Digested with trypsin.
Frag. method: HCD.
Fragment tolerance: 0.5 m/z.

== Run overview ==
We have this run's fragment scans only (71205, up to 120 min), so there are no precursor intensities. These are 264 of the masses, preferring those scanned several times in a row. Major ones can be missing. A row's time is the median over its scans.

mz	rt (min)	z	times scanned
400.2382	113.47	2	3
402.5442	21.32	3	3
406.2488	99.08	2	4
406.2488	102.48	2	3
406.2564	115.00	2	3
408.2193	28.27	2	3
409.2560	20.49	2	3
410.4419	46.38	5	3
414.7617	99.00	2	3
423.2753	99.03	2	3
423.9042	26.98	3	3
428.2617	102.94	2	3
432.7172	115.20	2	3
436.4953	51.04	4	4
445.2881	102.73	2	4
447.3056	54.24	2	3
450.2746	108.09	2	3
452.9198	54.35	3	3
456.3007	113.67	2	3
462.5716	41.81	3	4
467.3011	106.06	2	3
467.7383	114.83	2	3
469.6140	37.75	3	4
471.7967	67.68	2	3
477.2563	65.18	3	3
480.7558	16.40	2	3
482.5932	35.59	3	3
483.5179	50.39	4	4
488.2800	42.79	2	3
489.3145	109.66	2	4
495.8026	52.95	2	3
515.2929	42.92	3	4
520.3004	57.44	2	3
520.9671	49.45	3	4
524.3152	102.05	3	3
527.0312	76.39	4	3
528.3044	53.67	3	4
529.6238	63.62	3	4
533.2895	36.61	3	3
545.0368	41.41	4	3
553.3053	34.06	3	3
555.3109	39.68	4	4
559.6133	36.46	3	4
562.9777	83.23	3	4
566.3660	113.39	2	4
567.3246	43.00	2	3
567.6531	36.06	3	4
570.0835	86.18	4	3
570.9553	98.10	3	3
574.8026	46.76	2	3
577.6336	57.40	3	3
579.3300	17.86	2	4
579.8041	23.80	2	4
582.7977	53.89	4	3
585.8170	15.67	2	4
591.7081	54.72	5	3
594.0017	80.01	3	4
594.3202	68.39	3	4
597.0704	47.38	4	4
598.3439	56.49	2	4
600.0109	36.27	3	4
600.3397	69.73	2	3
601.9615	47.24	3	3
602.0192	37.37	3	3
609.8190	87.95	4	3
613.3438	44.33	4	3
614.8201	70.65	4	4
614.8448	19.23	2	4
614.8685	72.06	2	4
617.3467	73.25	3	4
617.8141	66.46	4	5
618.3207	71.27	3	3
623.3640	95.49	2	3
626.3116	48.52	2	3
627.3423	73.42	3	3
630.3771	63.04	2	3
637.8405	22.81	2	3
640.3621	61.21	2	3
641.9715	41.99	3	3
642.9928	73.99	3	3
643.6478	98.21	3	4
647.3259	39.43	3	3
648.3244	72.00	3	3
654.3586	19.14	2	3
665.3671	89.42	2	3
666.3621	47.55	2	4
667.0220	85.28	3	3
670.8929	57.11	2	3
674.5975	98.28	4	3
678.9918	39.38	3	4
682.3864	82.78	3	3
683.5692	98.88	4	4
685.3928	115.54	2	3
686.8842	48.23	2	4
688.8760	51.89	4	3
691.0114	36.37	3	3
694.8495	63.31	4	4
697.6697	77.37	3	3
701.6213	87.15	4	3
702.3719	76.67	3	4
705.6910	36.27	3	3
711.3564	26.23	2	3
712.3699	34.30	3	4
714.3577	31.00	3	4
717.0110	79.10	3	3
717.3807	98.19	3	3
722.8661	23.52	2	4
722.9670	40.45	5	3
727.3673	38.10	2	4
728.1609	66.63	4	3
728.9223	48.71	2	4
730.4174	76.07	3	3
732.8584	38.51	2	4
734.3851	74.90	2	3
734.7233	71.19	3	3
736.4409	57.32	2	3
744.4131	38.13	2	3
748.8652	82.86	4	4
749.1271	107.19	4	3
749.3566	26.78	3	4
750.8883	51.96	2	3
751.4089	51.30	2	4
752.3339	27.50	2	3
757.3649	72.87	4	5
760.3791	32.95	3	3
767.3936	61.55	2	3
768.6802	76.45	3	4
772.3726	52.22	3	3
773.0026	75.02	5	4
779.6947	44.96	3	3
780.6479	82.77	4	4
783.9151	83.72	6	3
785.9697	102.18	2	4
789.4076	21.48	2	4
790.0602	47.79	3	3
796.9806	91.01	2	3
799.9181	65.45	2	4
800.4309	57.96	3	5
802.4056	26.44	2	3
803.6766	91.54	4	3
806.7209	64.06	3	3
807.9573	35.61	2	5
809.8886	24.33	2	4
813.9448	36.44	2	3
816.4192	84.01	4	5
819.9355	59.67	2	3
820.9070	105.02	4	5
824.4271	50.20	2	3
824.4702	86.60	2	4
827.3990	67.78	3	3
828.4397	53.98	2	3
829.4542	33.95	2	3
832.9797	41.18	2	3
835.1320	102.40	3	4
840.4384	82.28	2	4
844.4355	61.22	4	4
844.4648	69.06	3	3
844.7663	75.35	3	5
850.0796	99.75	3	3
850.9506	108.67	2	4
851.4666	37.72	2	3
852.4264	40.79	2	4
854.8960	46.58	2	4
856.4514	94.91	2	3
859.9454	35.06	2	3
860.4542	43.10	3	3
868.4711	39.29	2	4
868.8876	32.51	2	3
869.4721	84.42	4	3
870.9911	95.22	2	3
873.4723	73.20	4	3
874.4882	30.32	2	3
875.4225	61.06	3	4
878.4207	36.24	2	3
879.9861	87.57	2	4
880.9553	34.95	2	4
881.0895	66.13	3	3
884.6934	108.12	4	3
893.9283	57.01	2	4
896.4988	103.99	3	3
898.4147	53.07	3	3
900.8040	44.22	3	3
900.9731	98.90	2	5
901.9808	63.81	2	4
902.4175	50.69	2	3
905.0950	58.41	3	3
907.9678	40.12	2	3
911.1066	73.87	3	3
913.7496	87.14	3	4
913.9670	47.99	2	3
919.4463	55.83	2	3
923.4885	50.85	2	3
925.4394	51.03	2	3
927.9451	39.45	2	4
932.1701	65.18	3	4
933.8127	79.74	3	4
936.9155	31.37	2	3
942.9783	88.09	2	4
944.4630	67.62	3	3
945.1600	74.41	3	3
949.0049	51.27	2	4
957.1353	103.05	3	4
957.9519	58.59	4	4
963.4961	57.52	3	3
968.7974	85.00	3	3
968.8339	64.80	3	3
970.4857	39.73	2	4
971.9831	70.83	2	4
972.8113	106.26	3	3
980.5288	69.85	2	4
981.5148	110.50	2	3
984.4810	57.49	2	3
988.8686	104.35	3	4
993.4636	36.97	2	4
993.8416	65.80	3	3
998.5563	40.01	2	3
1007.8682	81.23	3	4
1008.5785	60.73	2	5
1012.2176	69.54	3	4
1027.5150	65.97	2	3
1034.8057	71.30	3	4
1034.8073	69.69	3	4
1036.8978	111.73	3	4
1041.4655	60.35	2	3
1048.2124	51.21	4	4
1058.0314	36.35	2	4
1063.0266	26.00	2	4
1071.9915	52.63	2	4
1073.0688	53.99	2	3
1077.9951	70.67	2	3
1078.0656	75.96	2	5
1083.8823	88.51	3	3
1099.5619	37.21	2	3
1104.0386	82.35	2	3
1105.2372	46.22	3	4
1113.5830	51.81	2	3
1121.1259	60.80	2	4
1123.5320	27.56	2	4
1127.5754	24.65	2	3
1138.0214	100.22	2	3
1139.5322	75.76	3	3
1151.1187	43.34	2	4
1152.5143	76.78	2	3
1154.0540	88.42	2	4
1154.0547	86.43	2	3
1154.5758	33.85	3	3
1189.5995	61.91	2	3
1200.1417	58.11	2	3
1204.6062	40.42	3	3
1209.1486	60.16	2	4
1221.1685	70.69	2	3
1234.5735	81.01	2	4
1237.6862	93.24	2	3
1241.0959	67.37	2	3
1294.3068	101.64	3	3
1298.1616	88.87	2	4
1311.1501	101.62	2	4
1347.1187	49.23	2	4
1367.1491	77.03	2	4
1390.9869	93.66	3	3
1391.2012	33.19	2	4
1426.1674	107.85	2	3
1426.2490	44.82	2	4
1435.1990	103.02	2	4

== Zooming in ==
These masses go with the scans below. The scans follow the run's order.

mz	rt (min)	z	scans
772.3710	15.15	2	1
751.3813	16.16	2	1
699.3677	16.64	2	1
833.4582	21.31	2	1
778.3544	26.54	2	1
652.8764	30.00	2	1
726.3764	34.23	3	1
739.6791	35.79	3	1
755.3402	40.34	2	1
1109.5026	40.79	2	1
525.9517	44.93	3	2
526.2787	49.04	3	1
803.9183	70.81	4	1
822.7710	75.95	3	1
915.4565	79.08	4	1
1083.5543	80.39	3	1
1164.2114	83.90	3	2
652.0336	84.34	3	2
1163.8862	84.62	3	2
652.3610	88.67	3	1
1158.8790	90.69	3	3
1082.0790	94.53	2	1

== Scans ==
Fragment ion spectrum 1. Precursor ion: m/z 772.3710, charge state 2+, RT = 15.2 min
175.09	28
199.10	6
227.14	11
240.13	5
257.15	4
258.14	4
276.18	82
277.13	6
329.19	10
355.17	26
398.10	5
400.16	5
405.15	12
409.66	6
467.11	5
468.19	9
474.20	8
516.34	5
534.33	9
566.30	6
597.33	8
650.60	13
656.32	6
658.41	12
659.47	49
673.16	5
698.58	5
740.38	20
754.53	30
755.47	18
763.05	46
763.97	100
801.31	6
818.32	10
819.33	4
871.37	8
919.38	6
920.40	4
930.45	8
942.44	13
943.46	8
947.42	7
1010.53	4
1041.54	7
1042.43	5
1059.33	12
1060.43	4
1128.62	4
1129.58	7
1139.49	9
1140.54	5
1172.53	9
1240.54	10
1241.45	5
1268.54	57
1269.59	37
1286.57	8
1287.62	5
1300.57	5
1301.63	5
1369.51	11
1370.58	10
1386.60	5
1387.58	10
First choice: PEQLEEQREETR
Posterior probability: 99%
Fragment matches:
175.09	28	y(1)
199.10	6	a(2)
227.14	11	b(2)
240.13	5	none
257.15	4	none
258.14	4	none
276.18	82	y(2)
277.13	6	none
329.19	10	none
355.17	26	b(3)
398.10	5	none
400.16	5	none
405.15	12	y(3)
409.66	6	y(6)(2+)
467.11	5	none
468.19	9	b(4)
474.20	8	y(7)(2+)
516.34	5	y(4)-H2O
534.33	9	y(4)
566.30	6	none
597.33	8	b(5)
650.60	13	none
656.32	6	none
658.41	12	none
659.47	49	y(10)(2+)
673.16	5	none
698.58	5	none
740.38	20	none
754.53	30	none
755.47	18	none
763.05	46	prec-H2O(2+)
763.97	100	none
801.31	6	y(6)-NH3
818.32	10	y(6)
819.33	4	y(6)+i
871.37	8	none
919.38	6	none
920.40	4	none
930.45	8	y(7)-NH3
942.44	13	none
943.46	8	none
947.42	7	y(7)
1010.53	4	b(8)
1041.54	7	none
1042.43	5	none
1059.33	12	none
1060.43	4	none
1128.62	4	none
1129.58	7	none
1139.49	9	b(9)
1140.54	5	b(9)+i
1172.53	9	y(9)-NH3
1240.54	10	a(10)
1241.45	5	none
1268.54	57	b(10)
1269.59	37	b(10)+i
1286.57	8	none
1287.62	5	none
1300.57	5	y(10)-NH3
1301.63	5	y(10)-NH3+i
1369.51	11	b(11)
1370.58	10	b(11)+i
1386.60	5	none
1387.58	10	none

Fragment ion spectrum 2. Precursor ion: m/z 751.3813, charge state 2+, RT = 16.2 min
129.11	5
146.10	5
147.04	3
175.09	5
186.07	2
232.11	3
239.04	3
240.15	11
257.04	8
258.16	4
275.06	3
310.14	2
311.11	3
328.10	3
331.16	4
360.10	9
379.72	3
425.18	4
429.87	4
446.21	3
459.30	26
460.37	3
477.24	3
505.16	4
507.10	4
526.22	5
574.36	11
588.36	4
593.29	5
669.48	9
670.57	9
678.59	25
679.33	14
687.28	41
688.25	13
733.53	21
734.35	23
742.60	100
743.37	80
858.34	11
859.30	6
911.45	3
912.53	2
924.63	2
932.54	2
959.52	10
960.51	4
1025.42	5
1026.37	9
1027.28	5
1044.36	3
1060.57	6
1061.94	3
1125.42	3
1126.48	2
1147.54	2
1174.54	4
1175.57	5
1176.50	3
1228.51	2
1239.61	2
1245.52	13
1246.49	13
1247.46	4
First choice: QQANTTHFDVGRK
Posterior probability: 99%
Fragment matches:
129.11	5	y(1)-H2O
146.10	5	none
147.04	3	none
175.09	5	none
186.07	2	none
232.11	3	none
239.04	3	b(2)-H2O
240.15	11	b(2)-NH3
257.04	8	b(2)
258.16	4	none
275.06	3	none
310.14	2	b(3)-H2O
311.11	3	b(3)-NH3
328.10	3	b(3)
331.16	4	none
360.10	9	y(3)
379.72	3	none
425.18	4	b(4)-NH3
429.87	4	y(7)(2+)
446.21	3	none
459.30	26	y(4)
460.37	3	y(4)+i
477.24	3	none
505.16	4	none
507.10	4	none
526.22	5	b(5)-NH3
574.36	11	y(5)
588.36	4	none
593.29	5	none
669.48	9	b(12)-H2O(2+)
670.57	9	none
678.59	25	y(12)-H2O(2+) or b(12)(2+)
679.33	14	none
687.28	41	y(12)(2+)
688.25	13	none
733.53	21	none
734.35	23	none
742.60	100	prec-H2O(2+)
743.37	80	none
858.34	11	y(7)
859.30	6	y(7)+i
911.45	3	b(8)-NH3
912.53	2	none
924.63	2	none
932.54	2	none
959.52	10	y(8)
960.51	4	y(8)+i
1025.42	5	b(9)-H2O
1026.37	9	b(9)-NH3
1027.28	5	b(9)-NH3+i
1044.36	3	none
1060.57	6	y(9)
1061.94	3	none
1125.42	3	b(10)-NH3
1126.48	2	b(10)-NH3+i
1147.54	2	none
1174.54	4	y(10)
1175.57	5	none
1176.50	3	none
1228.51	2	y(11)-NH3
1239.61	2	none
1245.52	13	y(11)
1246.49	13	y(11)+i
1247.46	4	none

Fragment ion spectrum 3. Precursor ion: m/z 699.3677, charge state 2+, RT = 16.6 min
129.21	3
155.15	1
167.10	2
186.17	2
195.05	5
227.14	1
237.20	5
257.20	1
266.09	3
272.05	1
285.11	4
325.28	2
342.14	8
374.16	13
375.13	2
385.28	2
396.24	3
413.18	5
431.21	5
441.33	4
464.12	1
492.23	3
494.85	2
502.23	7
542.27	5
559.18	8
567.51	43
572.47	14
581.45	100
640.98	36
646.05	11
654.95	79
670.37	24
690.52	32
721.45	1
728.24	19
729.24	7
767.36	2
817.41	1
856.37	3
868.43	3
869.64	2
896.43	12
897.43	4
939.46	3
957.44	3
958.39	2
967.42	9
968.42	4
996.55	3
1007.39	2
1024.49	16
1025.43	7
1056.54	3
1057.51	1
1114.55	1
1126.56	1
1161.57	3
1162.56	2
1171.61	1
First choice: ANRVTKPEAGHFA
Posterior probability: 99%
Fragment matches:
129.21	3	none
155.15	1	none
167.10	2	none
186.17	2	none
195.05	5	none
227.14	1	none
237.20	5	y(2)
257.20	1	none
266.09	3	none
272.05	1	none
285.11	4	none
325.28	2	none
342.14	8	b(3)
374.16	13	y(3)
375.13	2	y(3)+i
385.28	2	none
396.24	3	none
413.18	5	none
431.21	5	y(4)
441.33	4	b(4)
464.12	1	none
492.23	3	none
494.85	2	none
502.23	7	y(5)
542.27	5	b(5)
559.18	8	none
567.51	43	none
572.47	14	b(11)-H2O(2+)
581.45	100	b(11)(2+)
640.98	36	none
646.05	11	b(12)-H2O(2+)
654.95	79	b(12)(2+) or y(12)-H2O(2+)
670.37	24	b(6)
690.52	32	prec-H2O(2+)
721.45	1	none
728.24	19	y(7)
729.24	7	y(7)+i
767.36	2	none
817.41	1	none
856.37	3	y(8)
868.43	3	a(8)
869.64	2	none
896.43	12	b(8)
897.43	4	b(8)+i
939.46	3	none
957.44	3	y(9)
958.39	2	y(9)+i
967.42	9	b(9)
968.42	4	b(9)+i
996.55	3	a(10)
1007.39	2	none
1024.49	16	b(10)
1025.43	7	b(10)+i
1056.54	3	y(10)
1057.51	1	y(10)+i
1114.55	1	none
1126.56	1	none
1161.57	3	b(11)
1162.56	2	b(11)+i
1171.61	1	none

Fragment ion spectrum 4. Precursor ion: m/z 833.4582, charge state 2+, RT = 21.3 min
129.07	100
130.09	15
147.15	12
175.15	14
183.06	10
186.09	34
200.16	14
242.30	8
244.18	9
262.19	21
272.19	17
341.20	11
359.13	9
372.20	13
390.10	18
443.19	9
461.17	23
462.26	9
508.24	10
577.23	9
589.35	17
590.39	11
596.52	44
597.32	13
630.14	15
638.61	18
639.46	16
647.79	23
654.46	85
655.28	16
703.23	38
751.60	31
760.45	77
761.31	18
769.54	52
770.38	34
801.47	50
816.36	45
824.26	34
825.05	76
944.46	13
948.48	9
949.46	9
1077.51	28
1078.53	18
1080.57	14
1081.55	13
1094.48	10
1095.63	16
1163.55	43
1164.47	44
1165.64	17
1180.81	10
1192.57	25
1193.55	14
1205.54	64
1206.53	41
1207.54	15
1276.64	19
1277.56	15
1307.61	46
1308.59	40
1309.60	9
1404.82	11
First choice: ILYVVDLYLNTPDK
Posterior probability: 90%
Fragment matches:
129.07	100	y(1)-H2O
130.09	15	none
147.15	12	y(1)
175.15	14	none
183.06	10	none
186.09	34	none
200.16	14	none
242.30	8	none
244.18	9	none
262.19	21	y(2)
272.19	17	none
341.20	11	none
359.13	9	y(3)
372.20	13	b(3)-H2O
390.10	18	b(3)
443.19	9	y(4)-NH3
461.17	23	a(4)
462.26	9	none
508.24	10	none
577.23	9	none
589.35	17	y(10)(2+)
590.39	11	none
596.52	44	none
597.32	13	none
630.14	15	none
638.61	18	none
639.46	16	none
647.79	23	none
654.46	85	none
655.28	16	none
703.23	38	b(6)
751.60	31	none
760.45	77	none
761.31	18	none
769.54	52	none
770.38	34	none
801.47	50	none
816.36	45	b(7)
824.26	34	prec-H2O(2+)
825.05	76	none
944.46	13	none
948.48	9	none
949.46	9	none
1077.51	28	none
1078.53	18	none
1080.57	14	none
1081.55	13	none
1094.48	10	none
1095.63	16	none
1163.55	43	none
1164.47	44	none
1165.64	17	none
1180.81	10	none
1192.57	25	none
1193.55	14	none
1205.54	64	none
1206.53	41	none
1207.54	15	none
1276.64	19	y(11)
1277.56	15	y(11)+i
1307.61	46	b(11)
1308.59	40	b(11)+i
1309.60	9	none
1404.82	11	b(12)

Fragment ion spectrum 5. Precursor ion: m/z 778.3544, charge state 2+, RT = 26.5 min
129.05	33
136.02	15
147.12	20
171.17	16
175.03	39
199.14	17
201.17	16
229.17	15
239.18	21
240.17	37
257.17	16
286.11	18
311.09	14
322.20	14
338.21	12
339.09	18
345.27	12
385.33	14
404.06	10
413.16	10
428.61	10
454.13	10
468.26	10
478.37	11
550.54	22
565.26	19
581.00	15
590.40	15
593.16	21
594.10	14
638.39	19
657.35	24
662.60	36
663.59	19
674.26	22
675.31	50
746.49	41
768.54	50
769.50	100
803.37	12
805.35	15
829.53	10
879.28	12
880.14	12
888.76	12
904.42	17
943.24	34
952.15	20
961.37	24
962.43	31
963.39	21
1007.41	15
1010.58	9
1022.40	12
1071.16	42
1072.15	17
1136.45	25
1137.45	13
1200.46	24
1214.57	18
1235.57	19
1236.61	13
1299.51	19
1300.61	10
First choice: QQVEGASAM(ox)GQMFR
Posterior probability: 98%
Fragment matches:
129.05	33	none
136.02	15	none
147.12	20	none
171.17	16	none
175.03	39	y(1)
199.14	17	none
201.17	16	none
229.17	15	a(2)
239.18	21	none
240.17	37	none
257.17	16	b(2)
286.11	18	none
311.09	14	none
322.20	14	y(2)
338.21	12	none
339.09	18	b(3)-NH3
345.27	12	none
385.33	14	none
404.06	10	none
413.16	10	none
428.61	10	y(7)(2+)
454.13	10	none
468.26	10	none
478.37	11	none
550.54	22	none
565.26	19	none
581.00	15	none
590.40	15	none
593.16	21	none
594.10	14	none
638.39	19	none
657.35	24	none
662.60	36	none
663.59	19	none
674.26	22	none
675.31	50	none
746.49	41	none
768.54	50	none
769.50	100	prec-H2O(2+)
803.37	12	none
805.35	15	none
829.53	10	none
879.28	12	none
880.14	12	none
888.76	12	none
904.42	17	none
943.24	34	y(8)
952.15	20	none
961.37	24	none
962.43	31	none
963.39	21	none
1007.41	15	none
1010.58	9	none
1022.40	12	none
1071.16	42	none
1072.15	17	none
1136.45	25	none
1137.45	13	none
1200.46	24	y(11)
1214.57	18	none
1235.57	19	none
1236.61	13	none
1299.51	19	y(12)
1300.61	10	y(12)+i

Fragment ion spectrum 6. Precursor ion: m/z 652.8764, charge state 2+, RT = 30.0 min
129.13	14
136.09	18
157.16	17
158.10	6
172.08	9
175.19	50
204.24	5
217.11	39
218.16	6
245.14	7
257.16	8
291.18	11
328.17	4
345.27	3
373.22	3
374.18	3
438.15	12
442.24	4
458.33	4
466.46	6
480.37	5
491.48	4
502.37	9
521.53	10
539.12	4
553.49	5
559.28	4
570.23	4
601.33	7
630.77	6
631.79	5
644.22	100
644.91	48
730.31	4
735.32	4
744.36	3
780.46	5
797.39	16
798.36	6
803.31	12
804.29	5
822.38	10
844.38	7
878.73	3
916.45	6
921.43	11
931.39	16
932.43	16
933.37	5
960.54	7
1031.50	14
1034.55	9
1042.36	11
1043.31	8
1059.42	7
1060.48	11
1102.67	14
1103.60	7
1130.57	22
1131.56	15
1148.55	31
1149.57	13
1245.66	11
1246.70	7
First choice: RNIVSLNYAVR
Posterior probability: 99%
Fragment matches:
129.13	14	a(1)
136.09	18	imm Y
157.16	17	none
158.10	6	none
172.08	9	none
175.19	50	y(1)
204.24	5	none
217.11	39	none
218.16	6	none
245.14	7	none
257.16	8	y(2)-NH3
291.18	11	none
328.17	4	y(3)-NH3
345.27	3	y(3)
373.22	3	none
374.18	3	none
438.15	12	none
442.24	4	none
458.33	4	none
466.46	6	none
480.37	5	none
491.48	4	none
502.37	9	none
521.53	10	none
539.12	4	none
553.49	5	none
559.28	4	none
570.23	4	b(5)
601.33	7	none
630.77	6	none
631.79	5	none
644.22	100	prec-H2O(2+)
644.91	48	none
730.31	4	none
735.32	4	y(6)
744.36	3	none
780.46	5	b(7)-NH3
797.39	16	b(7)
798.36	6	b(7)+i
803.31	12	none
804.29	5	none
822.38	10	y(7)
844.38	7	none
878.73	3	none
916.45	6	none
921.43	11	y(8)
931.39	16	none
932.43	16	none
933.37	5	none
960.54	7	b(8)
1031.50	14	b(9)
1034.55	9	y(9)
1042.36	11	none
1043.31	8	none
1059.42	7	none
1060.48	11	none
1102.67	14	none
1103.60	7	none
1130.57	22	b(10)
1131.56	15	none
1148.55	31	y(10)
1149.57	13	y(10)+i
1245.66	11	none
1246.70	7	none

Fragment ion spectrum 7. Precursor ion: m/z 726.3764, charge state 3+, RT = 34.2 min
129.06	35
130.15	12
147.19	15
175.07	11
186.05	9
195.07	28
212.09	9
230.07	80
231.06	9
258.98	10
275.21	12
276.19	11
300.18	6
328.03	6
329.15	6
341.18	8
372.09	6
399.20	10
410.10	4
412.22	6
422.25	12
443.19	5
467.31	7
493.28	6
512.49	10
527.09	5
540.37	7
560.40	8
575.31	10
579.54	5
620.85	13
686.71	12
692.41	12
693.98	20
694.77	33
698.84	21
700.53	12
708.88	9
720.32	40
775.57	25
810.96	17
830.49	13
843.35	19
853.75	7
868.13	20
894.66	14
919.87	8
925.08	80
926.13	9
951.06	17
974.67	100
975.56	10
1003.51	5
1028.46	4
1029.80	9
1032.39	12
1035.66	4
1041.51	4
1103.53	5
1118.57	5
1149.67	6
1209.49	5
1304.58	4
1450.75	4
First choice: TQVNNAVSVDEK(ac)DIEAFKK
Posterior probability: 80%
Fragment matches:
129.06	35	y(1)-H2O
130.15	12	none
147.19	15	y(1)
175.07	11	none
186.05	9	none
195.07	28	none
212.09	9	b(2)-H2O or y(3)(2+)
230.07	80	b(2)
231.06	9	none
258.98	10	none
275.21	12	y(2)
276.19	11	none
300.18	6	none
328.03	6	none
329.15	6	none
341.18	8	none
372.09	6	none
399.20	10	none
410.10	4	none
412.22	6	none
422.25	12	y(3)
443.19	5	b(4)
467.31	7	none
493.28	6	y(4)
512.49	10	none
527.09	5	none
540.37	7	b(5)-NH3
560.40	8	none
575.31	10	y(9)(2+)
579.54	5	b(11)(2+)
620.85	13	none
686.71	12	none
692.41	12	none
693.98	20	none
694.77	33	none
698.84	21	none
700.53	12	none
708.88	9	none
720.32	40	prec-H2O(3+)
775.57	25	y(13)(2+)
810.96	17	y(14)(2+)
830.49	13	none
843.35	19	b(15)(2+)
853.75	7	none
868.13	20	y(15)(2+)
894.66	14	none
919.87	8	none
925.08	80	y(16)(2+)
926.13	9	none
951.06	17	none
974.67	100	y(17)(2+)
975.56	10	none
1003.51	5	y(8)-NH3
1028.46	4	b(10)
1029.80	9	none
1032.39	12	none
1035.66	4	none
1041.51	4	none
1103.53	5	none
1118.57	5	none
1149.67	6	y(9)
1209.49	5	none
1304.58	4	none
1450.75	4	y(12)

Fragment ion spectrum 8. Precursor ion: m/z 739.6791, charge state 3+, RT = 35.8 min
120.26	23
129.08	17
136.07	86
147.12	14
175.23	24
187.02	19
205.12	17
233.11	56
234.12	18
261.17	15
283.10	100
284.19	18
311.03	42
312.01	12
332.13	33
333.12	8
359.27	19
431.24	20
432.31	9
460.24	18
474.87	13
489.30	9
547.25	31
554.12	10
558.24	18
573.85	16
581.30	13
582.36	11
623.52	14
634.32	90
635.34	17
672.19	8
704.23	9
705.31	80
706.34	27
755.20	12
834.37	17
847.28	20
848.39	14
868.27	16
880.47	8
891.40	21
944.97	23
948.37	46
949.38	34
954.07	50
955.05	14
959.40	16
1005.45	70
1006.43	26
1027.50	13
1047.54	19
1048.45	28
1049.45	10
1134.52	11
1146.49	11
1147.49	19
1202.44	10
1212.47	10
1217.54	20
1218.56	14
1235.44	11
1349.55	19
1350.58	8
First choice: YFFSSHVNTEGGGEASSTAIR
Posterior probability: 99%
Fragment matches:
120.26	23	none
129.08	17	none
136.07	86	imm Y
147.12	14	none
175.23	24	none
187.02	19	none
205.12	17	none
233.11	56	none
234.12	18	none
261.17	15	none
283.10	100	a(2)
284.19	18	none
311.03	42	b(2)
312.01	12	none
332.13	33	none
333.12	8	none
359.27	19	y(3)
431.24	20	none
432.31	9	none
460.24	18	y(4)
474.87	13	y(10)(2+)
489.30	9	none
547.25	31	y(5)
554.12	10	none
558.24	18	none
573.85	16	none
581.30	13	none
582.36	11	none
623.52	14	none
634.32	90	y(6)
635.34	17	none
672.19	8	none
704.23	9	none
705.31	80	y(7)
706.34	27	y(7)+i
755.20	12	none
834.37	17	y(8)
847.28	20	none
848.39	14	none
868.27	16	b(7)
880.47	8	y(18)(2+)
891.40	21	y(9)
944.97	23	y(19)-H2O(2+)
948.37	46	y(10)
949.38	34	y(10)+i
954.07	50	y(19)(2+)
955.05	14	none
959.40	16	none
1005.45	70	y(11)
1006.43	26	y(11)+i
1027.50	13	y(20)(2+)
1047.54	19	none
1048.45	28	none
1049.45	10	none
1134.52	11	y(12)
1146.49	11	none
1147.49	19	none
1202.44	10	none
1212.47	10	b(10)
1217.54	20	y(13)-H2O
1218.56	14	y(13)-H2O+i
1235.44	11	y(13)
1349.55	19	y(14)
1350.58	8	y(14)+i

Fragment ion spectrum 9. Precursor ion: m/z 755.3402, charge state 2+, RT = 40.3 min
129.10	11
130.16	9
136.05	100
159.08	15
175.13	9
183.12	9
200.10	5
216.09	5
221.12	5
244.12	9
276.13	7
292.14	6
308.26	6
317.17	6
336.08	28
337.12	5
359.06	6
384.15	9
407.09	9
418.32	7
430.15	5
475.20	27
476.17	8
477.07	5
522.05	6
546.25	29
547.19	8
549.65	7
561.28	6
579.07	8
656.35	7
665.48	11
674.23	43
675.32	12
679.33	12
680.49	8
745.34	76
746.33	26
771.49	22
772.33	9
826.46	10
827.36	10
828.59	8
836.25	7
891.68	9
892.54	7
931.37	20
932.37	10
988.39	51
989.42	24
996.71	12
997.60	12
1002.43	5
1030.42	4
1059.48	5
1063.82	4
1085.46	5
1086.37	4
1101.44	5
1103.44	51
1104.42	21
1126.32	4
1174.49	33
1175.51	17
First choice: DGYADGWAQAGTARA
Posterior probability: 99%
Fragment matches:
129.10	11	none
130.16	9	none
136.05	100	imm Y
159.08	15	imm W
175.13	9	none
183.12	9	none
200.10	5	none
216.09	5	none
221.12	5	none
244.12	9	none
276.13	7	none
292.14	6	none
308.26	6	none
317.17	6	y(3)
336.08	28	b(3)
337.12	5	none
359.06	6	none
384.15	9	none
407.09	9	b(4)
418.32	7	y(4)
430.15	5	none
475.20	27	y(5)
476.17	8	y(5)+i
477.07	5	none
522.05	6	b(5)
546.25	29	y(6)
547.19	8	y(6)+i
549.65	7	none
561.28	6	b(6)-H2O
579.07	8	b(6)
656.35	7	y(7)-H2O
665.48	11	none
674.23	43	y(7)
675.32	12	y(7)+i
679.33	12	none
680.49	8	none
745.34	76	y(8)
746.33	26	none
771.49	22	none
772.33	9	none
826.46	10	none
827.36	10	none
828.59	8	none
836.25	7	b(8)
891.68	9	none
892.54	7	none
931.37	20	y(9)
932.37	10	y(9)+i
988.39	51	y(10)
989.42	24	y(10)+i
996.71	12	none
997.60	12	none
1002.43	5	none
1030.42	4	none
1059.48	5	none
1063.82	4	none
1085.46	5	y(11)-H2O
1086.37	4	none
1101.44	5	none
1103.44	51	y(11)
1104.42	21	y(11)+i
1126.32	4	none
1174.49	33	y(12)
1175.51	17	y(12)+i

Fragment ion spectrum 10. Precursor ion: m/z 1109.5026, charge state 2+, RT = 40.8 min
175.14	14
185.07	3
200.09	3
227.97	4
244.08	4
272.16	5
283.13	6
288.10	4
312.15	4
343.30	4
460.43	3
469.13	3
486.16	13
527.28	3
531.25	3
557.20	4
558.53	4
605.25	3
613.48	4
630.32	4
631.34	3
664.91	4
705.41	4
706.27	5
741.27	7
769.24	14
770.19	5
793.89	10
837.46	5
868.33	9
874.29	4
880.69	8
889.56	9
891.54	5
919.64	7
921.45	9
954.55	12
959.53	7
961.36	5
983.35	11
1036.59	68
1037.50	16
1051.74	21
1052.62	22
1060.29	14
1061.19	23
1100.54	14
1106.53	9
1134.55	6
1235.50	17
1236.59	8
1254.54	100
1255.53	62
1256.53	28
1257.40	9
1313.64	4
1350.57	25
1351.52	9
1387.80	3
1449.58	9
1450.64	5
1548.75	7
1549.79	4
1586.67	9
Compared with scan 8, this peptide measures about 0.98 Da heavier. The peaks in common include scan 8's b(7), y(7), y(9), y(12), y(13) and y(19)(2+).
First choice: YFFSSHVN(deam)TEGGGEASSTAIR
Posterior probability: 99%
Fragment matches:
175.14	14	y(1)
185.07	3	none
200.09	3	none
227.97	4	none
244.08	4	none
272.16	5	none
283.13	6	a(2)
288.10	4	y(2)
312.15	4	none
343.30	4	none
460.43	3	none
469.13	3	none
486.16	13	none
527.28	3	b(4)-H2O
531.25	3	none
557.20	4	none
558.53	4	none
605.25	3	none
613.48	4	none
630.32	4	none
631.34	3	none
664.91	4	none
705.41	4	y(7)
706.27	5	none
741.27	7	a(6)
769.24	14	b(6)
770.19	5	b(6)+i
793.89	10	y(16)(2+)
837.46	5	y(17)(2+)
868.33	9	b(7)
874.29	4	y(9)-NH3
880.69	8	none
889.56	9	none
891.54	5	y(9)
919.64	7	none
921.45	9	b(18)-H2O(2+)
954.55	12	y(19)(2+)
959.53	7	none
961.36	5	none
983.35	11	b(8)
1036.59	68	none
1037.50	16	none
1051.74	21	none
1052.62	22	none
1060.29	14	none
1061.19	23	none
1100.54	14	prec-H2O(2+)
1106.53	9	none
1134.55	6	y(12)
1235.50	17	y(13)
1236.59	8	y(13)+i
1254.54	100	none
1255.53	62	none
1256.53	28	none
1257.40	9	none
1313.64	4	none
1350.57	25	y(14)
1351.52	9	y(14)+i
1387.80	3	none
1449.58	9	y(15)
1450.64	5	y(15)+i
1548.75	7	none
1549.79	4	none
1586.67	9	y(16)

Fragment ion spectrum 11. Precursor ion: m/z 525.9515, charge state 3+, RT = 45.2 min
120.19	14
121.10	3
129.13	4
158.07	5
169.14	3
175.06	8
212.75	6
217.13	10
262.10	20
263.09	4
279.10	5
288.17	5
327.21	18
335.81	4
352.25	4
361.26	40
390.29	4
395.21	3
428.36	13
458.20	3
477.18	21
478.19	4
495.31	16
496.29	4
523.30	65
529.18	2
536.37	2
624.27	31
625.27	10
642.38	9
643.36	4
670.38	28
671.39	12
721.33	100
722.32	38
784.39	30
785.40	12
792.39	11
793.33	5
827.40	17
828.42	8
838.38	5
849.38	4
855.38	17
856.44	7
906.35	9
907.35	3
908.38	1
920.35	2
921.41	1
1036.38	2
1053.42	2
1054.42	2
First choice: RGIPVFNAPFSNTR
Posterior probability: 99%
Fragment matches:
120.19	14	imm F
121.10	3	none
129.13	4	a(1)
158.07	5	y(1)-NH3
169.14	3	none
175.06	8	y(1)
212.75	6	b(4)(2+)
217.13	10	none
262.10	20	b(5)(2+)
263.09	4	none
279.10	5	none
288.17	5	none
327.21	18	b(3)
335.81	4	b(6)(2+)
352.25	4	none
361.26	40	y(6)(2+)
390.29	4	y(3)
395.21	3	none
428.36	13	b(8)(2+)
458.20	3	none
477.18	21	y(4)
478.19	4	y(4)+i
495.31	16	a(5)
496.29	4	none
523.30	65	b(5)
529.18	2	none
536.37	2	none
624.27	31	y(5)
625.27	10	none
642.38	9	none
643.36	4	none
670.38	28	b(6)
671.39	12	b(6)+i
721.33	100	y(6)
722.32	38	y(6)+i
784.39	30	b(7)
785.40	12	b(7)+i
792.39	11	y(7)
793.33	5	y(7)+i
827.40	17	none
828.42	8	none
838.38	5	b(8)-NH3
849.38	4	none
855.38	17	b(8)
856.44	7	b(8)+i
906.35	9	y(8)
907.35	3	y(8)+i
908.38	1	none
920.35	2	none
921.41	1	none
1036.38	2	none
1053.42	2	y(9)
1054.42	2	y(9)+i

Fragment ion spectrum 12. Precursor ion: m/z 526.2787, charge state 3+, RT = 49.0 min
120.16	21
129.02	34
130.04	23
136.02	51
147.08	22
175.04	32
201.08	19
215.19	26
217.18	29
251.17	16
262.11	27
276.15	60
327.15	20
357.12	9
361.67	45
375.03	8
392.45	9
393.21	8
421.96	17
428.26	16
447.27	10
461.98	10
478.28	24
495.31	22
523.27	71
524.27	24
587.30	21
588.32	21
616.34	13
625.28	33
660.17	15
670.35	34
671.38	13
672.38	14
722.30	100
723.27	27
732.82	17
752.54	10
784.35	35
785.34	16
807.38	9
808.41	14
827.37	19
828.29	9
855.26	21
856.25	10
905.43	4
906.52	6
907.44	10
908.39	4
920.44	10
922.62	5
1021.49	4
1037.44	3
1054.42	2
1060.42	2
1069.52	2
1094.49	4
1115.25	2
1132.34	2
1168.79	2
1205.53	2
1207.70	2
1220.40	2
Against scan 11, the neutral mass is about 0.98 Da heavier. Recurring here: that scan's b(3), b(5), b(5)(2+), b(6), b(7), b(8)(2+), y(1) and y(6)(2+).
First choice: RGIPVFNAPFSN(deam)TR
Posterior probability: 99%
Fragment matches:
120.16	21	imm F
129.02	34	a(1)
130.04	23	none
136.02	51	none
147.08	22	none
175.04	32	y(1)
201.08	19	none
215.19	26	none
217.18	29	none
251.17	16	none
262.11	27	b(5)(2+)
276.15	60	y(2)
327.15	20	b(3)
357.12	9	none
361.67	45	y(6)(2+)
375.03	8	none
392.45	9	none
393.21	8	none
421.96	17	none
428.26	16	b(8)(2+)
447.27	10	none
461.98	10	none
478.28	24	y(4)
495.31	22	a(5)
523.27	71	b(5)
524.27	24	b(5)+i
587.30	21	none
588.32	21	none
616.34	13	none
625.28	33	y(5)
660.17	15	none
670.35	34	b(6)
671.38	13	b(6)+i
672.38	14	none
722.30	100	y(6)
723.27	27	y(6)+i
732.82	17	none
752.54	10	none
784.35	35	b(7)
785.34	16	b(7)+i
807.38	9	none
808.41	14	none
827.37	19	none
828.29	9	none
855.26	21	none
856.25	10	none
905.43	4	none
906.52	6	none
907.44	10	y(8)
908.39	4	y(8)+i
920.44	10	none
922.62	5	none
1021.49	4	none
1037.44	3	y(9)-NH3
1054.42	2	y(9)
1060.42	2	none
1069.52	2	none
1094.49	4	none
1115.25	2	none
1132.34	2	none
1168.79	2	none
1205.53	2	none
1207.70	2	none
1220.40	2	none

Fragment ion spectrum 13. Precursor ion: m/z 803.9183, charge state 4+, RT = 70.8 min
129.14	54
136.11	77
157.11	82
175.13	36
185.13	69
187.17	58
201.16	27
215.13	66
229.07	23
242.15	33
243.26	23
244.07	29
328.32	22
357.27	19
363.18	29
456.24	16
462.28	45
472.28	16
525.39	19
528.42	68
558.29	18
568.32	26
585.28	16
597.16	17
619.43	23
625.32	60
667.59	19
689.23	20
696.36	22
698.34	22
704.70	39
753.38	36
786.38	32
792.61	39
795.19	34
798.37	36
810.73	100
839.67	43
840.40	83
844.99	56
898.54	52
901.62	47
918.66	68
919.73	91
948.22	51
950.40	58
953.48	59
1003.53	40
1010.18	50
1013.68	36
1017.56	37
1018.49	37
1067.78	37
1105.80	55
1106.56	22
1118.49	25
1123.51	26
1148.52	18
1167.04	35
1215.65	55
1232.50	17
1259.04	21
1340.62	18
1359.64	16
First choice: AIIDTAQFLKEQGKVPAVANDYSQYVTSR
Posterior probability: 90%
Fragment matches:
129.14	54	none
136.11	77	imm Y
157.11	82	a(2) or y(1)-H2O
175.13	36	y(1)
185.13	69	b(2)
187.17	58	none
201.16	27	none
215.13	66	none
229.07	23	none
242.15	33	none
243.26	23	none
244.07	29	y(2)-H2O
328.32	22	none
357.27	19	b(7)(2+)
363.18	29	y(3)
456.24	16	none
462.28	45	y(4)
472.28	16	none
525.39	19	none
528.42	68	none
558.29	18	none
568.32	26	b(6)-NH3
585.28	16	b(6)
597.16	17	none
619.43	23	none
625.32	60	y(5)
667.59	19	none
689.23	20	none
696.36	22	b(7)-NH3
698.34	22	none
704.70	39	y(19)(3+)
753.38	36	y(6)
786.38	32	none
792.61	39	none
795.19	34	none
798.37	36	none
810.73	100	none
839.67	43	none
840.40	83	y(7)
844.99	56	none
898.54	52	none
901.62	47	none
918.66	68	none
919.73	91	none
948.22	51	none
950.40	58	none
953.48	59	none
1003.53	40	y(8)
1010.18	50	y(27)(3+)
1013.68	36	b(28)(3+)
1017.56	37	none
1018.49	37	none
1067.78	37	none
1105.80	55	b(21)(2+)
1106.56	22	none
1118.49	25	y(9)
1123.51	26	none
1148.52	18	none
1167.04	35	none
1215.65	55	none
1232.50	17	y(10)
1259.04	21	none
1340.62	18	none
1359.64	16	none

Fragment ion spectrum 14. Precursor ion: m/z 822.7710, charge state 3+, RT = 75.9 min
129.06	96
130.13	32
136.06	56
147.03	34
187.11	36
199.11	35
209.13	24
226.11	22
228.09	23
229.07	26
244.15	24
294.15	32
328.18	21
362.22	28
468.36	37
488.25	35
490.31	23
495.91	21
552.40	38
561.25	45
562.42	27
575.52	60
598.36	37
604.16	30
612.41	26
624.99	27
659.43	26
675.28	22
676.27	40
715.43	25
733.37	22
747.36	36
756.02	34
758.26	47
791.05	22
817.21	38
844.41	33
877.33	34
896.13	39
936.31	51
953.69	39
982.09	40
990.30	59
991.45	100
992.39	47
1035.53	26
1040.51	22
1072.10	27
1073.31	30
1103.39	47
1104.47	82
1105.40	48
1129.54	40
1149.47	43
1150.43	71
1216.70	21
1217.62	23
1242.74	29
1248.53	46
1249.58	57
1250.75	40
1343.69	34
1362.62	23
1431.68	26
First choice: LFRNALEVEGLTKGFDN(deam)GPLFK
Posterior probability: 98%
Fragment matches:
129.06	96	y(1)-H2O
130.13	32	none
136.06	56	none
147.03	34	y(1)
187.11	36	none
199.11	35	none
209.13	24	b(3)(2+)
226.11	22	none
228.09	23	none
229.07	26	none
244.15	24	none
294.15	32	y(2)
328.18	21	none
362.22	28	none
468.36	37	none
488.25	35	none
490.31	23	none
495.91	21	none
552.40	38	none
561.25	45	y(5)
562.42	27	none
575.52	60	none
598.36	37	none
604.16	30	none
612.41	26	none
624.99	27	none
659.43	26	none
675.28	22	none
676.27	40	y(6)
715.43	25	b(6)
733.37	22	none
747.36	36	none
756.02	34	none
758.26	47	none
791.05	22	y(7)
817.21	38	none
844.41	33	b(7)
877.33	34	none
896.13	39	b(16)(2+)
936.31	51	none
953.69	39	b(17)(2+)
982.09	40	b(18)(2+)
990.30	59	none
991.45	100	none
992.39	47	none
1035.53	26	none
1040.51	22	none
1072.10	27	none
1073.31	30	none
1103.39	47	y(20)(2+)
1104.47	82	none
1105.40	48	none
1129.54	40	b(10)
1149.47	43	none
1150.43	71	none
1216.70	21	none
1217.62	23	none
1242.74	29	b(11)
1248.53	46	none
1249.58	57	none
1250.75	40	none
1343.69	34	b(12)
1362.62	23	none
1431.68	26	none

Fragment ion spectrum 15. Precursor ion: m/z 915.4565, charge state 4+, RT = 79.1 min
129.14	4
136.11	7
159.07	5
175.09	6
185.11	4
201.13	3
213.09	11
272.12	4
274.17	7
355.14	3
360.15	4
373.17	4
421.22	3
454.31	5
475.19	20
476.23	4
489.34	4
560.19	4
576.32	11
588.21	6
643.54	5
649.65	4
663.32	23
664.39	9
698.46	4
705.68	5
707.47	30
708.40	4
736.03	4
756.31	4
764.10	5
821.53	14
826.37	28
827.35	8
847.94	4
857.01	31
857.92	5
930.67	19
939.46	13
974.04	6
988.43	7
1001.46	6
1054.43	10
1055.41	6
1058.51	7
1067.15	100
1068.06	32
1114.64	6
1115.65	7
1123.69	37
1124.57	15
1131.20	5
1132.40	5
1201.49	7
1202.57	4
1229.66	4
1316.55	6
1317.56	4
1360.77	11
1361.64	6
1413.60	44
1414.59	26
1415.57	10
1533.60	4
First choice: TGITVKGTQDARELGNAFSADIPDFDLYSSNTVR
Posterior probability: 99%
Fragment matches:
129.14	4	none
136.11	7	imm Y
159.07	5	b(2)
175.09	6	y(1)
185.11	4	none
201.13	3	none
213.09	11	none
272.12	4	b(3)
274.17	7	y(2)
355.14	3	b(4)-H2O
360.15	4	none
373.17	4	b(4)
421.22	3	none
454.31	5	b(5)-H2O
475.19	20	none
476.23	4	none
489.34	4	y(4)
560.19	4	none
576.32	11	y(5)
588.21	6	none
643.54	5	none
649.65	4	none
663.32	23	y(6)
664.39	9	y(6)+i
698.46	4	none
705.68	5	none
707.47	30	y(12)(2+)
708.40	4	none
736.03	4	b(14)(2+)
756.31	4	none
764.10	5	none
821.53	14	b(16)(2+) or y(14)(2+)
826.37	28	y(7)
827.35	8	y(7)+i
847.94	4	none
857.01	31	b(17)(2+) or y(15)(2+)
857.92	5	none
930.67	19	b(18)(2+)
939.46	13	y(8)
974.04	6	none
988.43	7	none
1001.46	6	b(10)
1054.43	10	y(9)
1055.41	6	none
1058.51	7	none
1067.15	100	b(21)(2+)
1068.06	32	none
1114.64	6	b(22)-H2O(2+)
1115.65	7	none
1123.69	37	b(22)(2+)
1124.57	15	none
1131.20	5	none
1132.40	5	none
1201.49	7	y(10)
1202.57	4	y(10)+i
1229.66	4	b(24)(2+)
1316.55	6	y(11)
1317.56	4	y(11)+i
1360.77	11	b(26)(2+)
1361.64	6	none
1413.60	44	y(12)
1414.59	26	y(12)+i
1415.57	10	none
1533.60	4	none

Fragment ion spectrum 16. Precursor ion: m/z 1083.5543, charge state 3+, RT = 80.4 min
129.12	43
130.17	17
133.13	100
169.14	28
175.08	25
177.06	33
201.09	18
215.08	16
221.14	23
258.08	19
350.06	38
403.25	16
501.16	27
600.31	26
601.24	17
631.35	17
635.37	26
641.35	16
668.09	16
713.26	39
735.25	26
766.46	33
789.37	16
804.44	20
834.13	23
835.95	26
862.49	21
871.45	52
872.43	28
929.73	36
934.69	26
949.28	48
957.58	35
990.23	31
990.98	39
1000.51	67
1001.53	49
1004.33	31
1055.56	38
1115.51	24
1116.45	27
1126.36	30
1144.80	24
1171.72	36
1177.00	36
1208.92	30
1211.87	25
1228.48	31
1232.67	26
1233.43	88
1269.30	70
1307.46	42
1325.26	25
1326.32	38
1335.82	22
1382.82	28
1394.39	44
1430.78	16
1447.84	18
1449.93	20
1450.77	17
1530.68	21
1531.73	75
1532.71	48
First choice: GYEIHISDEALKLLSEN(deam)GYDPVYGARPLK
Posterior probability: 90%
Fragment matches:
129.12	43	y(1)-H2O
130.17	17	none
133.13	100	none
169.14	28	none
175.08	25	none
177.06	33	none
201.09	18	none
215.08	16	none
221.14	23	b(2)
258.08	19	none
350.06	38	b(3)
403.25	16	none
501.16	27	none
600.31	26	b(5)
601.24	17	none
631.35	17	none
635.37	26	none
641.35	16	y(6)
668.09	16	none
713.26	39	b(6)
735.25	26	b(13)(2+)
766.46	33	none
789.37	16	none
804.44	20	y(7)
834.13	23	y(15)(2+)
835.95	26	none
862.49	21	none
871.45	52	none
872.43	28	none
929.73	36	y(25)(3+)
934.69	26	none
949.28	48	none
957.58	35	b(17)(2+)
990.23	31	none
990.98	39	none
1000.51	67	y(9)
1001.53	49	y(9)+i
1004.33	31	none
1055.56	38	none
1115.51	24	y(10) or b(10)
1116.45	27	b(20)-NH3(2+) or b(20)-H2O(2+)
1126.36	30	none
1144.80	24	none
1171.72	36	none
1177.00	36	none
1208.92	30	none
1211.87	25	none
1228.48	31	b(11)
1232.67	26	none
1233.43	88	none
1269.30	70	none
1307.46	42	none
1325.26	25	y(24)(2+)
1326.32	38	none
1335.82	22	y(12)
1382.82	28	none
1394.39	44	none
1430.78	16	none
1447.84	18	none
1449.93	20	none
1450.77	17	none
1530.68	21	none
1531.73	75	none
1532.71	48	none

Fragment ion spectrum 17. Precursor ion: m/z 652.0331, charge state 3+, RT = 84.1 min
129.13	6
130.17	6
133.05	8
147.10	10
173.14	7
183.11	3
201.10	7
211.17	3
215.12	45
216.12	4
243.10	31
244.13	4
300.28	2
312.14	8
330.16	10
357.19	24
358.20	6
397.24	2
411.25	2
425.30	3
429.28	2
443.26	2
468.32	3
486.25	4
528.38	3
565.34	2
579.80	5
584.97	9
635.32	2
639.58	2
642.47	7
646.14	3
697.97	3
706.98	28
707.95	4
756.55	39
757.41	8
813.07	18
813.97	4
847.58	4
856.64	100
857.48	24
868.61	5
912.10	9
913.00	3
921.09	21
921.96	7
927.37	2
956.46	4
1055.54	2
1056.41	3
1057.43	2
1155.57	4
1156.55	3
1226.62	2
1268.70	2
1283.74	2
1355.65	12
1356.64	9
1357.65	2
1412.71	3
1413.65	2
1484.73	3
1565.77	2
First choice: LESLVEDLVNRSIEPLK
Posterior probability: 99%
Fragment matches:
129.13	6	y(1)-H2O
130.17	6	none
133.05	8	none
147.10	10	y(1)
173.14	7	none
183.11	3	none
201.10	7	none
211.17	3	none
215.12	45	a(2)
216.12	4	none
243.10	31	b(2)
244.13	4	none
300.28	2	y(5)(2+)
312.14	8	b(3)-H2O
330.16	10	b(3)
357.19	24	y(3)
358.20	6	y(3)+i
397.24	2	none
411.25	2	none
425.30	3	b(4)-H2O
429.28	2	none
443.26	2	b(4)
468.32	3	y(4)-H2O
486.25	4	y(4)
528.38	3	y(9)(2+)
565.34	2	none
579.80	5	none
584.97	9	y(10)(2+)
635.32	2	b(11)(2+)
639.58	2	none
642.47	7	y(11)(2+)
646.14	3	none
697.97	3	y(12)-H2O(2+)
706.98	28	y(12)(2+)
707.95	4	none
756.55	39	y(13)(2+)
757.41	8	none
813.07	18	y(14)(2+)
813.97	4	none
847.58	4	y(15)-H2O(2+)
856.64	100	y(15)(2+)
857.48	24	none
868.61	5	none
912.10	9	y(16)-H2O(2+)
913.00	3	none
921.09	21	y(16)(2+)
921.96	7	none
927.37	2	none
956.46	4	y(8)
1055.54	2	y(9)
1056.41	3	none
1057.43	2	none
1155.57	4	none
1156.55	3	none
1226.62	2	none
1268.70	2	b(11)
1283.74	2	y(11)
1355.65	12	b(12)
1356.64	9	b(12)+i
1357.65	2	none
1412.71	3	y(12)
1413.65	2	y(12)+i
1484.73	3	none
1565.77	2	none

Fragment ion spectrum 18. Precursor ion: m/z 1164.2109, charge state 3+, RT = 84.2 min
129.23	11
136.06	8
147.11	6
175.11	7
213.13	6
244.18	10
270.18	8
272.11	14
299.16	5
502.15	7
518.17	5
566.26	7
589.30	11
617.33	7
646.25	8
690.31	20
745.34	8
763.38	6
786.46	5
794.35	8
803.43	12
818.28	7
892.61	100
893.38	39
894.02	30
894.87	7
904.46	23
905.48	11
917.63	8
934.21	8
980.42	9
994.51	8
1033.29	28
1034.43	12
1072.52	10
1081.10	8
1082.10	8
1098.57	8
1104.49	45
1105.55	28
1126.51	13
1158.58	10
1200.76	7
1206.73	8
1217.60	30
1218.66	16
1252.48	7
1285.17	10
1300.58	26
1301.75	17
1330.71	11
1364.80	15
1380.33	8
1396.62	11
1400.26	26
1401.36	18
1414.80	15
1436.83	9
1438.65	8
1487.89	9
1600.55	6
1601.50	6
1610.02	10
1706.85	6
First choice: GGGDETFVQGRYEGFGPN(deam)GSM(ox)IIAETLTSNVNR
Posterior probability: 85%
Fragment matches:
129.23	11	none
136.06	8	imm Y
147.11	6	none
175.11	7	y(1)
213.13	6	none
244.18	10	none
270.18	8	none
272.11	14	y(2)-NH3
299.16	5	none
502.15	7	y(4)
518.17	5	none
566.26	7	none
589.30	11	y(5)
617.33	7	none
646.25	8	b(7)-H2O
690.31	20	y(6)
745.34	8	b(8)-H2O
763.38	6	b(8)
786.46	5	y(7)-NH3
794.35	8	none
803.43	12	y(7)
818.28	7	none
892.61	100	none
893.38	39	none
894.02	30	none
894.87	7	none
904.46	23	y(8)
905.48	11	y(8)+i
917.63	8	y(17)(2+)
934.21	8	none
980.42	9	none
994.51	8	none
1033.29	28	none
1034.43	12	none
1072.52	10	none
1081.10	8	b(21)(2+)
1082.10	8	none
1098.57	8	none
1104.49	45	y(10) or b(11)
1105.55	28	none
1126.51	13	y(31)(3+)
1158.58	10	prec-H2O(3+)
1200.76	7	none
1206.73	8	none
1217.60	30	y(11)
1218.66	16	y(11)+i
1252.48	7	none
1285.17	10	b(25)-H2O(2+)
1300.58	26	y(24)(2+)
1301.75	17	none
1330.71	11	y(12)
1364.80	15	y(25)(2+)
1380.33	8	none
1396.62	11	b(13)
1400.26	26	none
1401.36	18	none
1414.80	15	none
1436.83	9	none
1438.65	8	none
1487.89	9	y(27)(2+)
1600.55	6	b(15)
1601.50	6	none
1610.02	10	none
1706.85	6	none

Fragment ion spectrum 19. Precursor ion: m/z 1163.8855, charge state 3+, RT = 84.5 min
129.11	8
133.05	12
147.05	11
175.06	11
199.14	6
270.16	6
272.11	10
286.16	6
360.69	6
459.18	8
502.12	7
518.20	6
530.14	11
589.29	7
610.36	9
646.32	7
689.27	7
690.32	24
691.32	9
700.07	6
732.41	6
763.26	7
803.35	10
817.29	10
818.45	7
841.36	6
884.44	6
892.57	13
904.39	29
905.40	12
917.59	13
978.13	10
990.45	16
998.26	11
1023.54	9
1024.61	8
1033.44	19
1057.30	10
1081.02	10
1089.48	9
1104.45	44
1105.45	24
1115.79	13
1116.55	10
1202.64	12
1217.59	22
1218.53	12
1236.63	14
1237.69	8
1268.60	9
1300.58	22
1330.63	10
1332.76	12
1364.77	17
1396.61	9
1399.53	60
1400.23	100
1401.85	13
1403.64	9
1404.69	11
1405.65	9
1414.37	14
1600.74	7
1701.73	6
Relative to scan 18, the neutral mass is about 0.98 Da lighter. Shared peaks include that scan's y(4), y(5), y(6), y(7), y(8), y(11), y(12) and y(24)(2+).
First choice: GGGDETFVQGRYEGFGPNGSM(ox)IIAETLTSNVNR
Posterior probability: 90%
Fragment matches:
129.11	8	none
133.05	12	none
147.05	11	none
175.06	11	y(1)
199.14	6	none
270.16	6	none
272.11	10	y(2)-NH3
286.16	6	none
360.69	6	none
459.18	8	none
502.12	7	y(4)
518.20	6	none
530.14	11	none
589.29	7	y(5)
610.36	9	none
646.32	7	b(7)-H2O
689.27	7	none
690.32	24	y(6)
691.32	9	y(6)+i
700.07	6	none
732.41	6	none
763.26	7	b(8)
803.35	10	y(7)
817.29	10	none
818.45	7	none
841.36	6	none
884.44	6	none
892.57	13	none
904.39	29	y(8)
905.40	12	y(8)+i
917.59	13	none
978.13	10	none
990.45	16	none
998.26	11	none
1023.54	9	none
1024.61	8	none
1033.44	19	y(9)
1057.30	10	none
1081.02	10	none
1089.48	9	none
1104.45	44	b(11) or y(10)
1105.45	24	none
1115.79	13	none
1116.55	10	none
1202.64	12	none
1217.59	22	y(11)
1218.53	12	y(11)+i
1236.63	14	none
1237.69	8	none
1268.60	9	none
1300.58	22	y(24)(2+)
1330.63	10	y(12)
1332.76	12	none
1364.77	17	none
1396.61	9	b(13)
1399.53	60	none
1400.23	100	b(27)(2+)
1401.85	13	none
1403.64	9	none
1404.69	11	y(26)-H2O(2+)
1405.65	9	none
1414.37	14	none
1600.74	7	b(15)
1701.73	6	none

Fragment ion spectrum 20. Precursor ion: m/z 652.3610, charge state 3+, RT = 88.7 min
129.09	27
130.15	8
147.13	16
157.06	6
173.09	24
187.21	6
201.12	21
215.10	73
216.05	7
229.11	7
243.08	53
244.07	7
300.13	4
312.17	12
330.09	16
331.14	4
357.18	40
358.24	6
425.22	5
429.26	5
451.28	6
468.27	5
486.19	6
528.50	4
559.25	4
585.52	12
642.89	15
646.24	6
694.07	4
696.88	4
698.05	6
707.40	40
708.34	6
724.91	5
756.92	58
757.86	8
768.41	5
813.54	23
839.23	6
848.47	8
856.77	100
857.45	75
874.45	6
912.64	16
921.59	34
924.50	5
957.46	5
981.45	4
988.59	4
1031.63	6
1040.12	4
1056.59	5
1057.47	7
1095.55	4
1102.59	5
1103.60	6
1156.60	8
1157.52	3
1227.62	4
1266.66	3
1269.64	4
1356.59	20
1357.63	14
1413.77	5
Compared with scan 17, this peptide measures about 0.98 Da heavier. Shared peaks include scan 17's y(3), y(4), y(5)(2+), y(11)(2+), y(12)(2+), y(13)(2+), y(14)(2+) and y(15)(2+).
First choice: LESLVEDLVN(deam)RSIEPLK
Posterior probability: 95%
Fragment matches:
129.09	27	y(1)-H2O
130.15	8	none
147.13	16	y(1)
157.06	6	none
173.09	24	none
187.21	6	none
201.12	21	none
215.10	73	a(2)
216.05	7	none
229.11	7	none
243.08	53	b(2)
244.07	7	none
300.13	4	y(5)(2+)
312.17	12	b(3)-H2O
330.09	16	b(3)
331.14	4	none
357.18	40	y(3)
358.24	6	y(3)+i
425.22	5	b(4)-H2O
429.26	5	none
451.28	6	none
468.27	5	y(4)-H2O
486.19	6	y(4)
528.50	4	none
559.25	4	none
585.52	12	y(10)(2+)
642.89	15	y(11)(2+)
646.24	6	none
694.07	4	none
696.88	4	none
698.05	6	none
707.40	40	y(12)(2+)
708.34	6	none
724.91	5	none
756.92	58	y(13)(2+)
757.86	8	none
768.41	5	b(7)-H2O
813.54	23	y(14)(2+)
839.23	6	none
848.47	8	b(15)(2+)
856.77	100	y(15)(2+)
857.45	75	none
874.45	6	none
912.64	16	y(16)-H2O(2+)
921.59	34	y(16)(2+)
924.50	5	none
957.46	5	y(8)
981.45	4	none
988.59	4	none
1031.63	6	none
1040.12	4	none
1056.59	5	y(9)
1057.47	7	none
1095.55	4	b(10)-H2O
1102.59	5	none
1103.60	6	none
1156.60	8	none
1157.52	3	none
1227.62	4	none
1266.66	3	y(11)-H2O
1269.64	4	b(11)
1356.59	20	b(12)
1357.63	14	b(12)+i
1413.77	5	y(12)

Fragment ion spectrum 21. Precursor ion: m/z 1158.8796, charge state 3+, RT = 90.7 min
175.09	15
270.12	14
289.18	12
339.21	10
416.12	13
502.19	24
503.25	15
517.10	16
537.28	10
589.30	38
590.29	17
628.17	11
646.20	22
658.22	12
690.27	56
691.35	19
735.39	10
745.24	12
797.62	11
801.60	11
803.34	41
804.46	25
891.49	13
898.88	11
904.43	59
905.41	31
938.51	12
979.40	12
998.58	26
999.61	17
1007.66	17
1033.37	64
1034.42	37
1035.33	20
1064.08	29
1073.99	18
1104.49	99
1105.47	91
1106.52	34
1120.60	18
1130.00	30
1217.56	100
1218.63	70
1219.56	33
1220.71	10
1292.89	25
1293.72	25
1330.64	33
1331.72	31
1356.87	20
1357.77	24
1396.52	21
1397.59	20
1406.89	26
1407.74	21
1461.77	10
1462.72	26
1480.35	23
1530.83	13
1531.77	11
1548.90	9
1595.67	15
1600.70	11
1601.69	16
Against scan 18, the neutral mass is about 15.99 Da lighter. The peaks in common include that scan's y(1), y(4), y(5), y(6), y(7), y(8), y(11) and y(12). Moved by the same mass, divided by the ion's charge: scan 18's y(24)(2+) to 1292.89, y(25)(2+) to 1356.87.
First choice: GGGDETFVQGR(cit)YEGFGPNGSMIIAETLTSNVNR
Posterior probability: 50%
Next best: GGGDETFVQGRYEGFGPN(deam)GSMIIAETLTSNVNR - 25%; GGGDETFVQ(deam)GRYEGFGPNGSMIIAETLTSNVNR - 10%
Too few site-determining ions to place the modification firmly.
Fragment matches, taking the likeliest candidate:
175.09	15	y(1)
270.12	14	none
289.18	12	y(2)
339.21	10	none
416.12	13	b(5)
502.19	24	y(4)
503.25	15	none
517.10	16	b(6)
537.28	10	none
589.30	38	y(5)
590.29	17	y(5)+i
628.17	11	none
646.20	22	b(7)-H2O
658.22	12	none
690.27	56	y(6)
691.35	19	y(6)+i
735.39	10	none
745.24	12	b(8)-H2O
797.62	11	none
801.60	11	b(15)(2+)
803.34	41	y(7)
804.46	25	y(7)+i
891.49	13	none
898.88	11	none
904.43	59	y(8)
905.41	31	y(8)+i
938.51	12	none
979.40	12	none
998.58	26	b(20)-H2O(2+)
999.61	17	none
1007.66	17	b(20)(2+)
1033.37	64	y(9)
1034.42	37	y(9)+i
1035.33	20	none
1064.08	29	none
1073.99	18	none
1104.49	99	y(10)
1105.47	91	none
1106.52	34	none
1120.60	18	b(22)-H2O(2+)
1130.00	30	none
1217.56	100	y(11)
1218.63	70	y(11)+i
1219.56	33	none
1220.71	10	none
1292.89	25	y(24)(2+)
1293.72	25	none
1330.64	33	y(12)
1331.72	31	y(12)+i
1356.87	20	y(25)(2+)
1357.77	24	none
1396.52	21	none
1397.59	20	none
1406.89	26	none
1407.74	21	none
1461.77	10	y(13)
1462.72	26	none
1480.35	23	none
1530.83	13	none
1531.77	11	none
1548.90	9	none
1595.67	15	none
1600.70	11	none
1601.69	16	b(15)

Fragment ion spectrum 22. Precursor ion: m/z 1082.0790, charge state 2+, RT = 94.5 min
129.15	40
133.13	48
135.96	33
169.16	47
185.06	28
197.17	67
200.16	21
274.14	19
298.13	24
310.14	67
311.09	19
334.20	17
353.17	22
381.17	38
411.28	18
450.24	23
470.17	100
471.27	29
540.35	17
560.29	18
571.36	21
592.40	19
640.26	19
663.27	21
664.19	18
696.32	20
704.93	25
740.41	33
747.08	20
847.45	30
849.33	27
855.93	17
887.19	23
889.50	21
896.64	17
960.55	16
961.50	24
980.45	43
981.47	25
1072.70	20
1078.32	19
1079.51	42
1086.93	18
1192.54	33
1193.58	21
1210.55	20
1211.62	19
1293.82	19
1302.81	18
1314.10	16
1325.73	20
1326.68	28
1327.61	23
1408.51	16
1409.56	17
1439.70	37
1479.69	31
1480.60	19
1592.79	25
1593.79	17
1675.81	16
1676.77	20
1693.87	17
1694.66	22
First choice: ALHQAAAGEMVLSEALTPVLAA
Posterior probability: 99%
Fragment matches:
129.15	40	none
133.13	48	none
135.96	33	none
169.16	47	none
185.06	28	b(2)
197.17	67	none
200.16	21	none
274.14	19	y(3)
298.13	24	none
310.14	67	none
311.09	19	none
334.20	17	none
353.17	22	none
381.17	38	none
411.28	18	none
450.24	23	b(4)
470.17	100	y(5)
471.27	29	y(5)+i
540.35	17	b(11)(2+)
560.29	18	none
571.36	21	y(6)
592.40	19	b(6)
640.26	19	b(13)(2+)
663.27	21	b(7)
664.19	18	none
696.32	20	none
704.93	25	b(14)(2+)
740.41	33	b(15)(2+)
747.08	20	none
847.45	30	b(17)(2+)
849.33	27	b(9)
855.93	17	none
887.19	23	none
889.50	21	none
896.64	17	none
960.55	16	none
961.50	24	none
980.45	43	b(10)
981.47	25	b(10)+i
1072.70	20	none
1078.32	19	none
1079.51	42	b(11)
1086.93	18	none
1192.54	33	b(12)
1193.58	21	b(12)+i
1210.55	20	none
1211.62	19	none
1293.82	19	none
1302.81	18	none
1314.10	16	none
1325.73	20	none
1326.68	28	none
1327.61	23	none
1408.51	16	b(14)
1409.56	17	b(14)+i
1439.70	37	none
1479.69	31	b(15)
1480.60	19	b(15)+i
1592.79	25	b(16)
1593.79	17	b(16)+i
1675.81	16	b(17)-H2O
1676.77	20	b(17)-NH3
1693.87	17	b(17)
1694.66	22	none

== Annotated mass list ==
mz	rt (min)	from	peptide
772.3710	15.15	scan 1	PEQLEEQREETR
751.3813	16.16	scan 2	QQANTTHFDVGRK
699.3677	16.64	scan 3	ANRVTKPEAGHFA
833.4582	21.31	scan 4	ILYVVDLYLNTPDK
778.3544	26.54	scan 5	QQVEGASAM(ox)GQMFR
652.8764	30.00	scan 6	RNIVSLNYAVR
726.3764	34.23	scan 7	TQVNNAVSVDEK(ac)DIEAFKK (uncertain)
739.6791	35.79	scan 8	YFFSSHVNTEGGGEASSTAIR
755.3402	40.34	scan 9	DGYADGWAQAGTARA
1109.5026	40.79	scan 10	YFFSSHVN(deam)TEGGGEASSTAIR
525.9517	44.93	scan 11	RGIPVFNAPFSNTR
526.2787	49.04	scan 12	RGIPVFNAPFSN(deam)TR
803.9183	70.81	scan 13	AIIDTAQFLKEQGKVPAVANDYSQYVTSR
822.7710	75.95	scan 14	LFRNALEVEGLTKGFDN(deam)GPLFK
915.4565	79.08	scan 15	TGITVKGTQDARELGNAFSADIPDFDLYSSNTVR
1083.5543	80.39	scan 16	GYEIHISDEALKLLSEN(deam)GYDPVYGARPLK
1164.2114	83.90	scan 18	GGGDETFVQGRYEGFGPN(deam)GSM(ox)IIAETLTSNVNR
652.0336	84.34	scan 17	LESLVEDLVNRSIEPLK
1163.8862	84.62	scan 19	GGGDETFVQGRYEGFGPNGSM(ox)IIAETLTSNVNR
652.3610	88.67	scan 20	LESLVEDLVN(deam)RSIEPLK
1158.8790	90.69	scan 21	GGGDETFVQGR(cit)YEGFGPNGSMIIAETLTSNVNR (site uncertain)
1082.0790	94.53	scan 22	ALHQAAAGEMVLSEALTPVLAA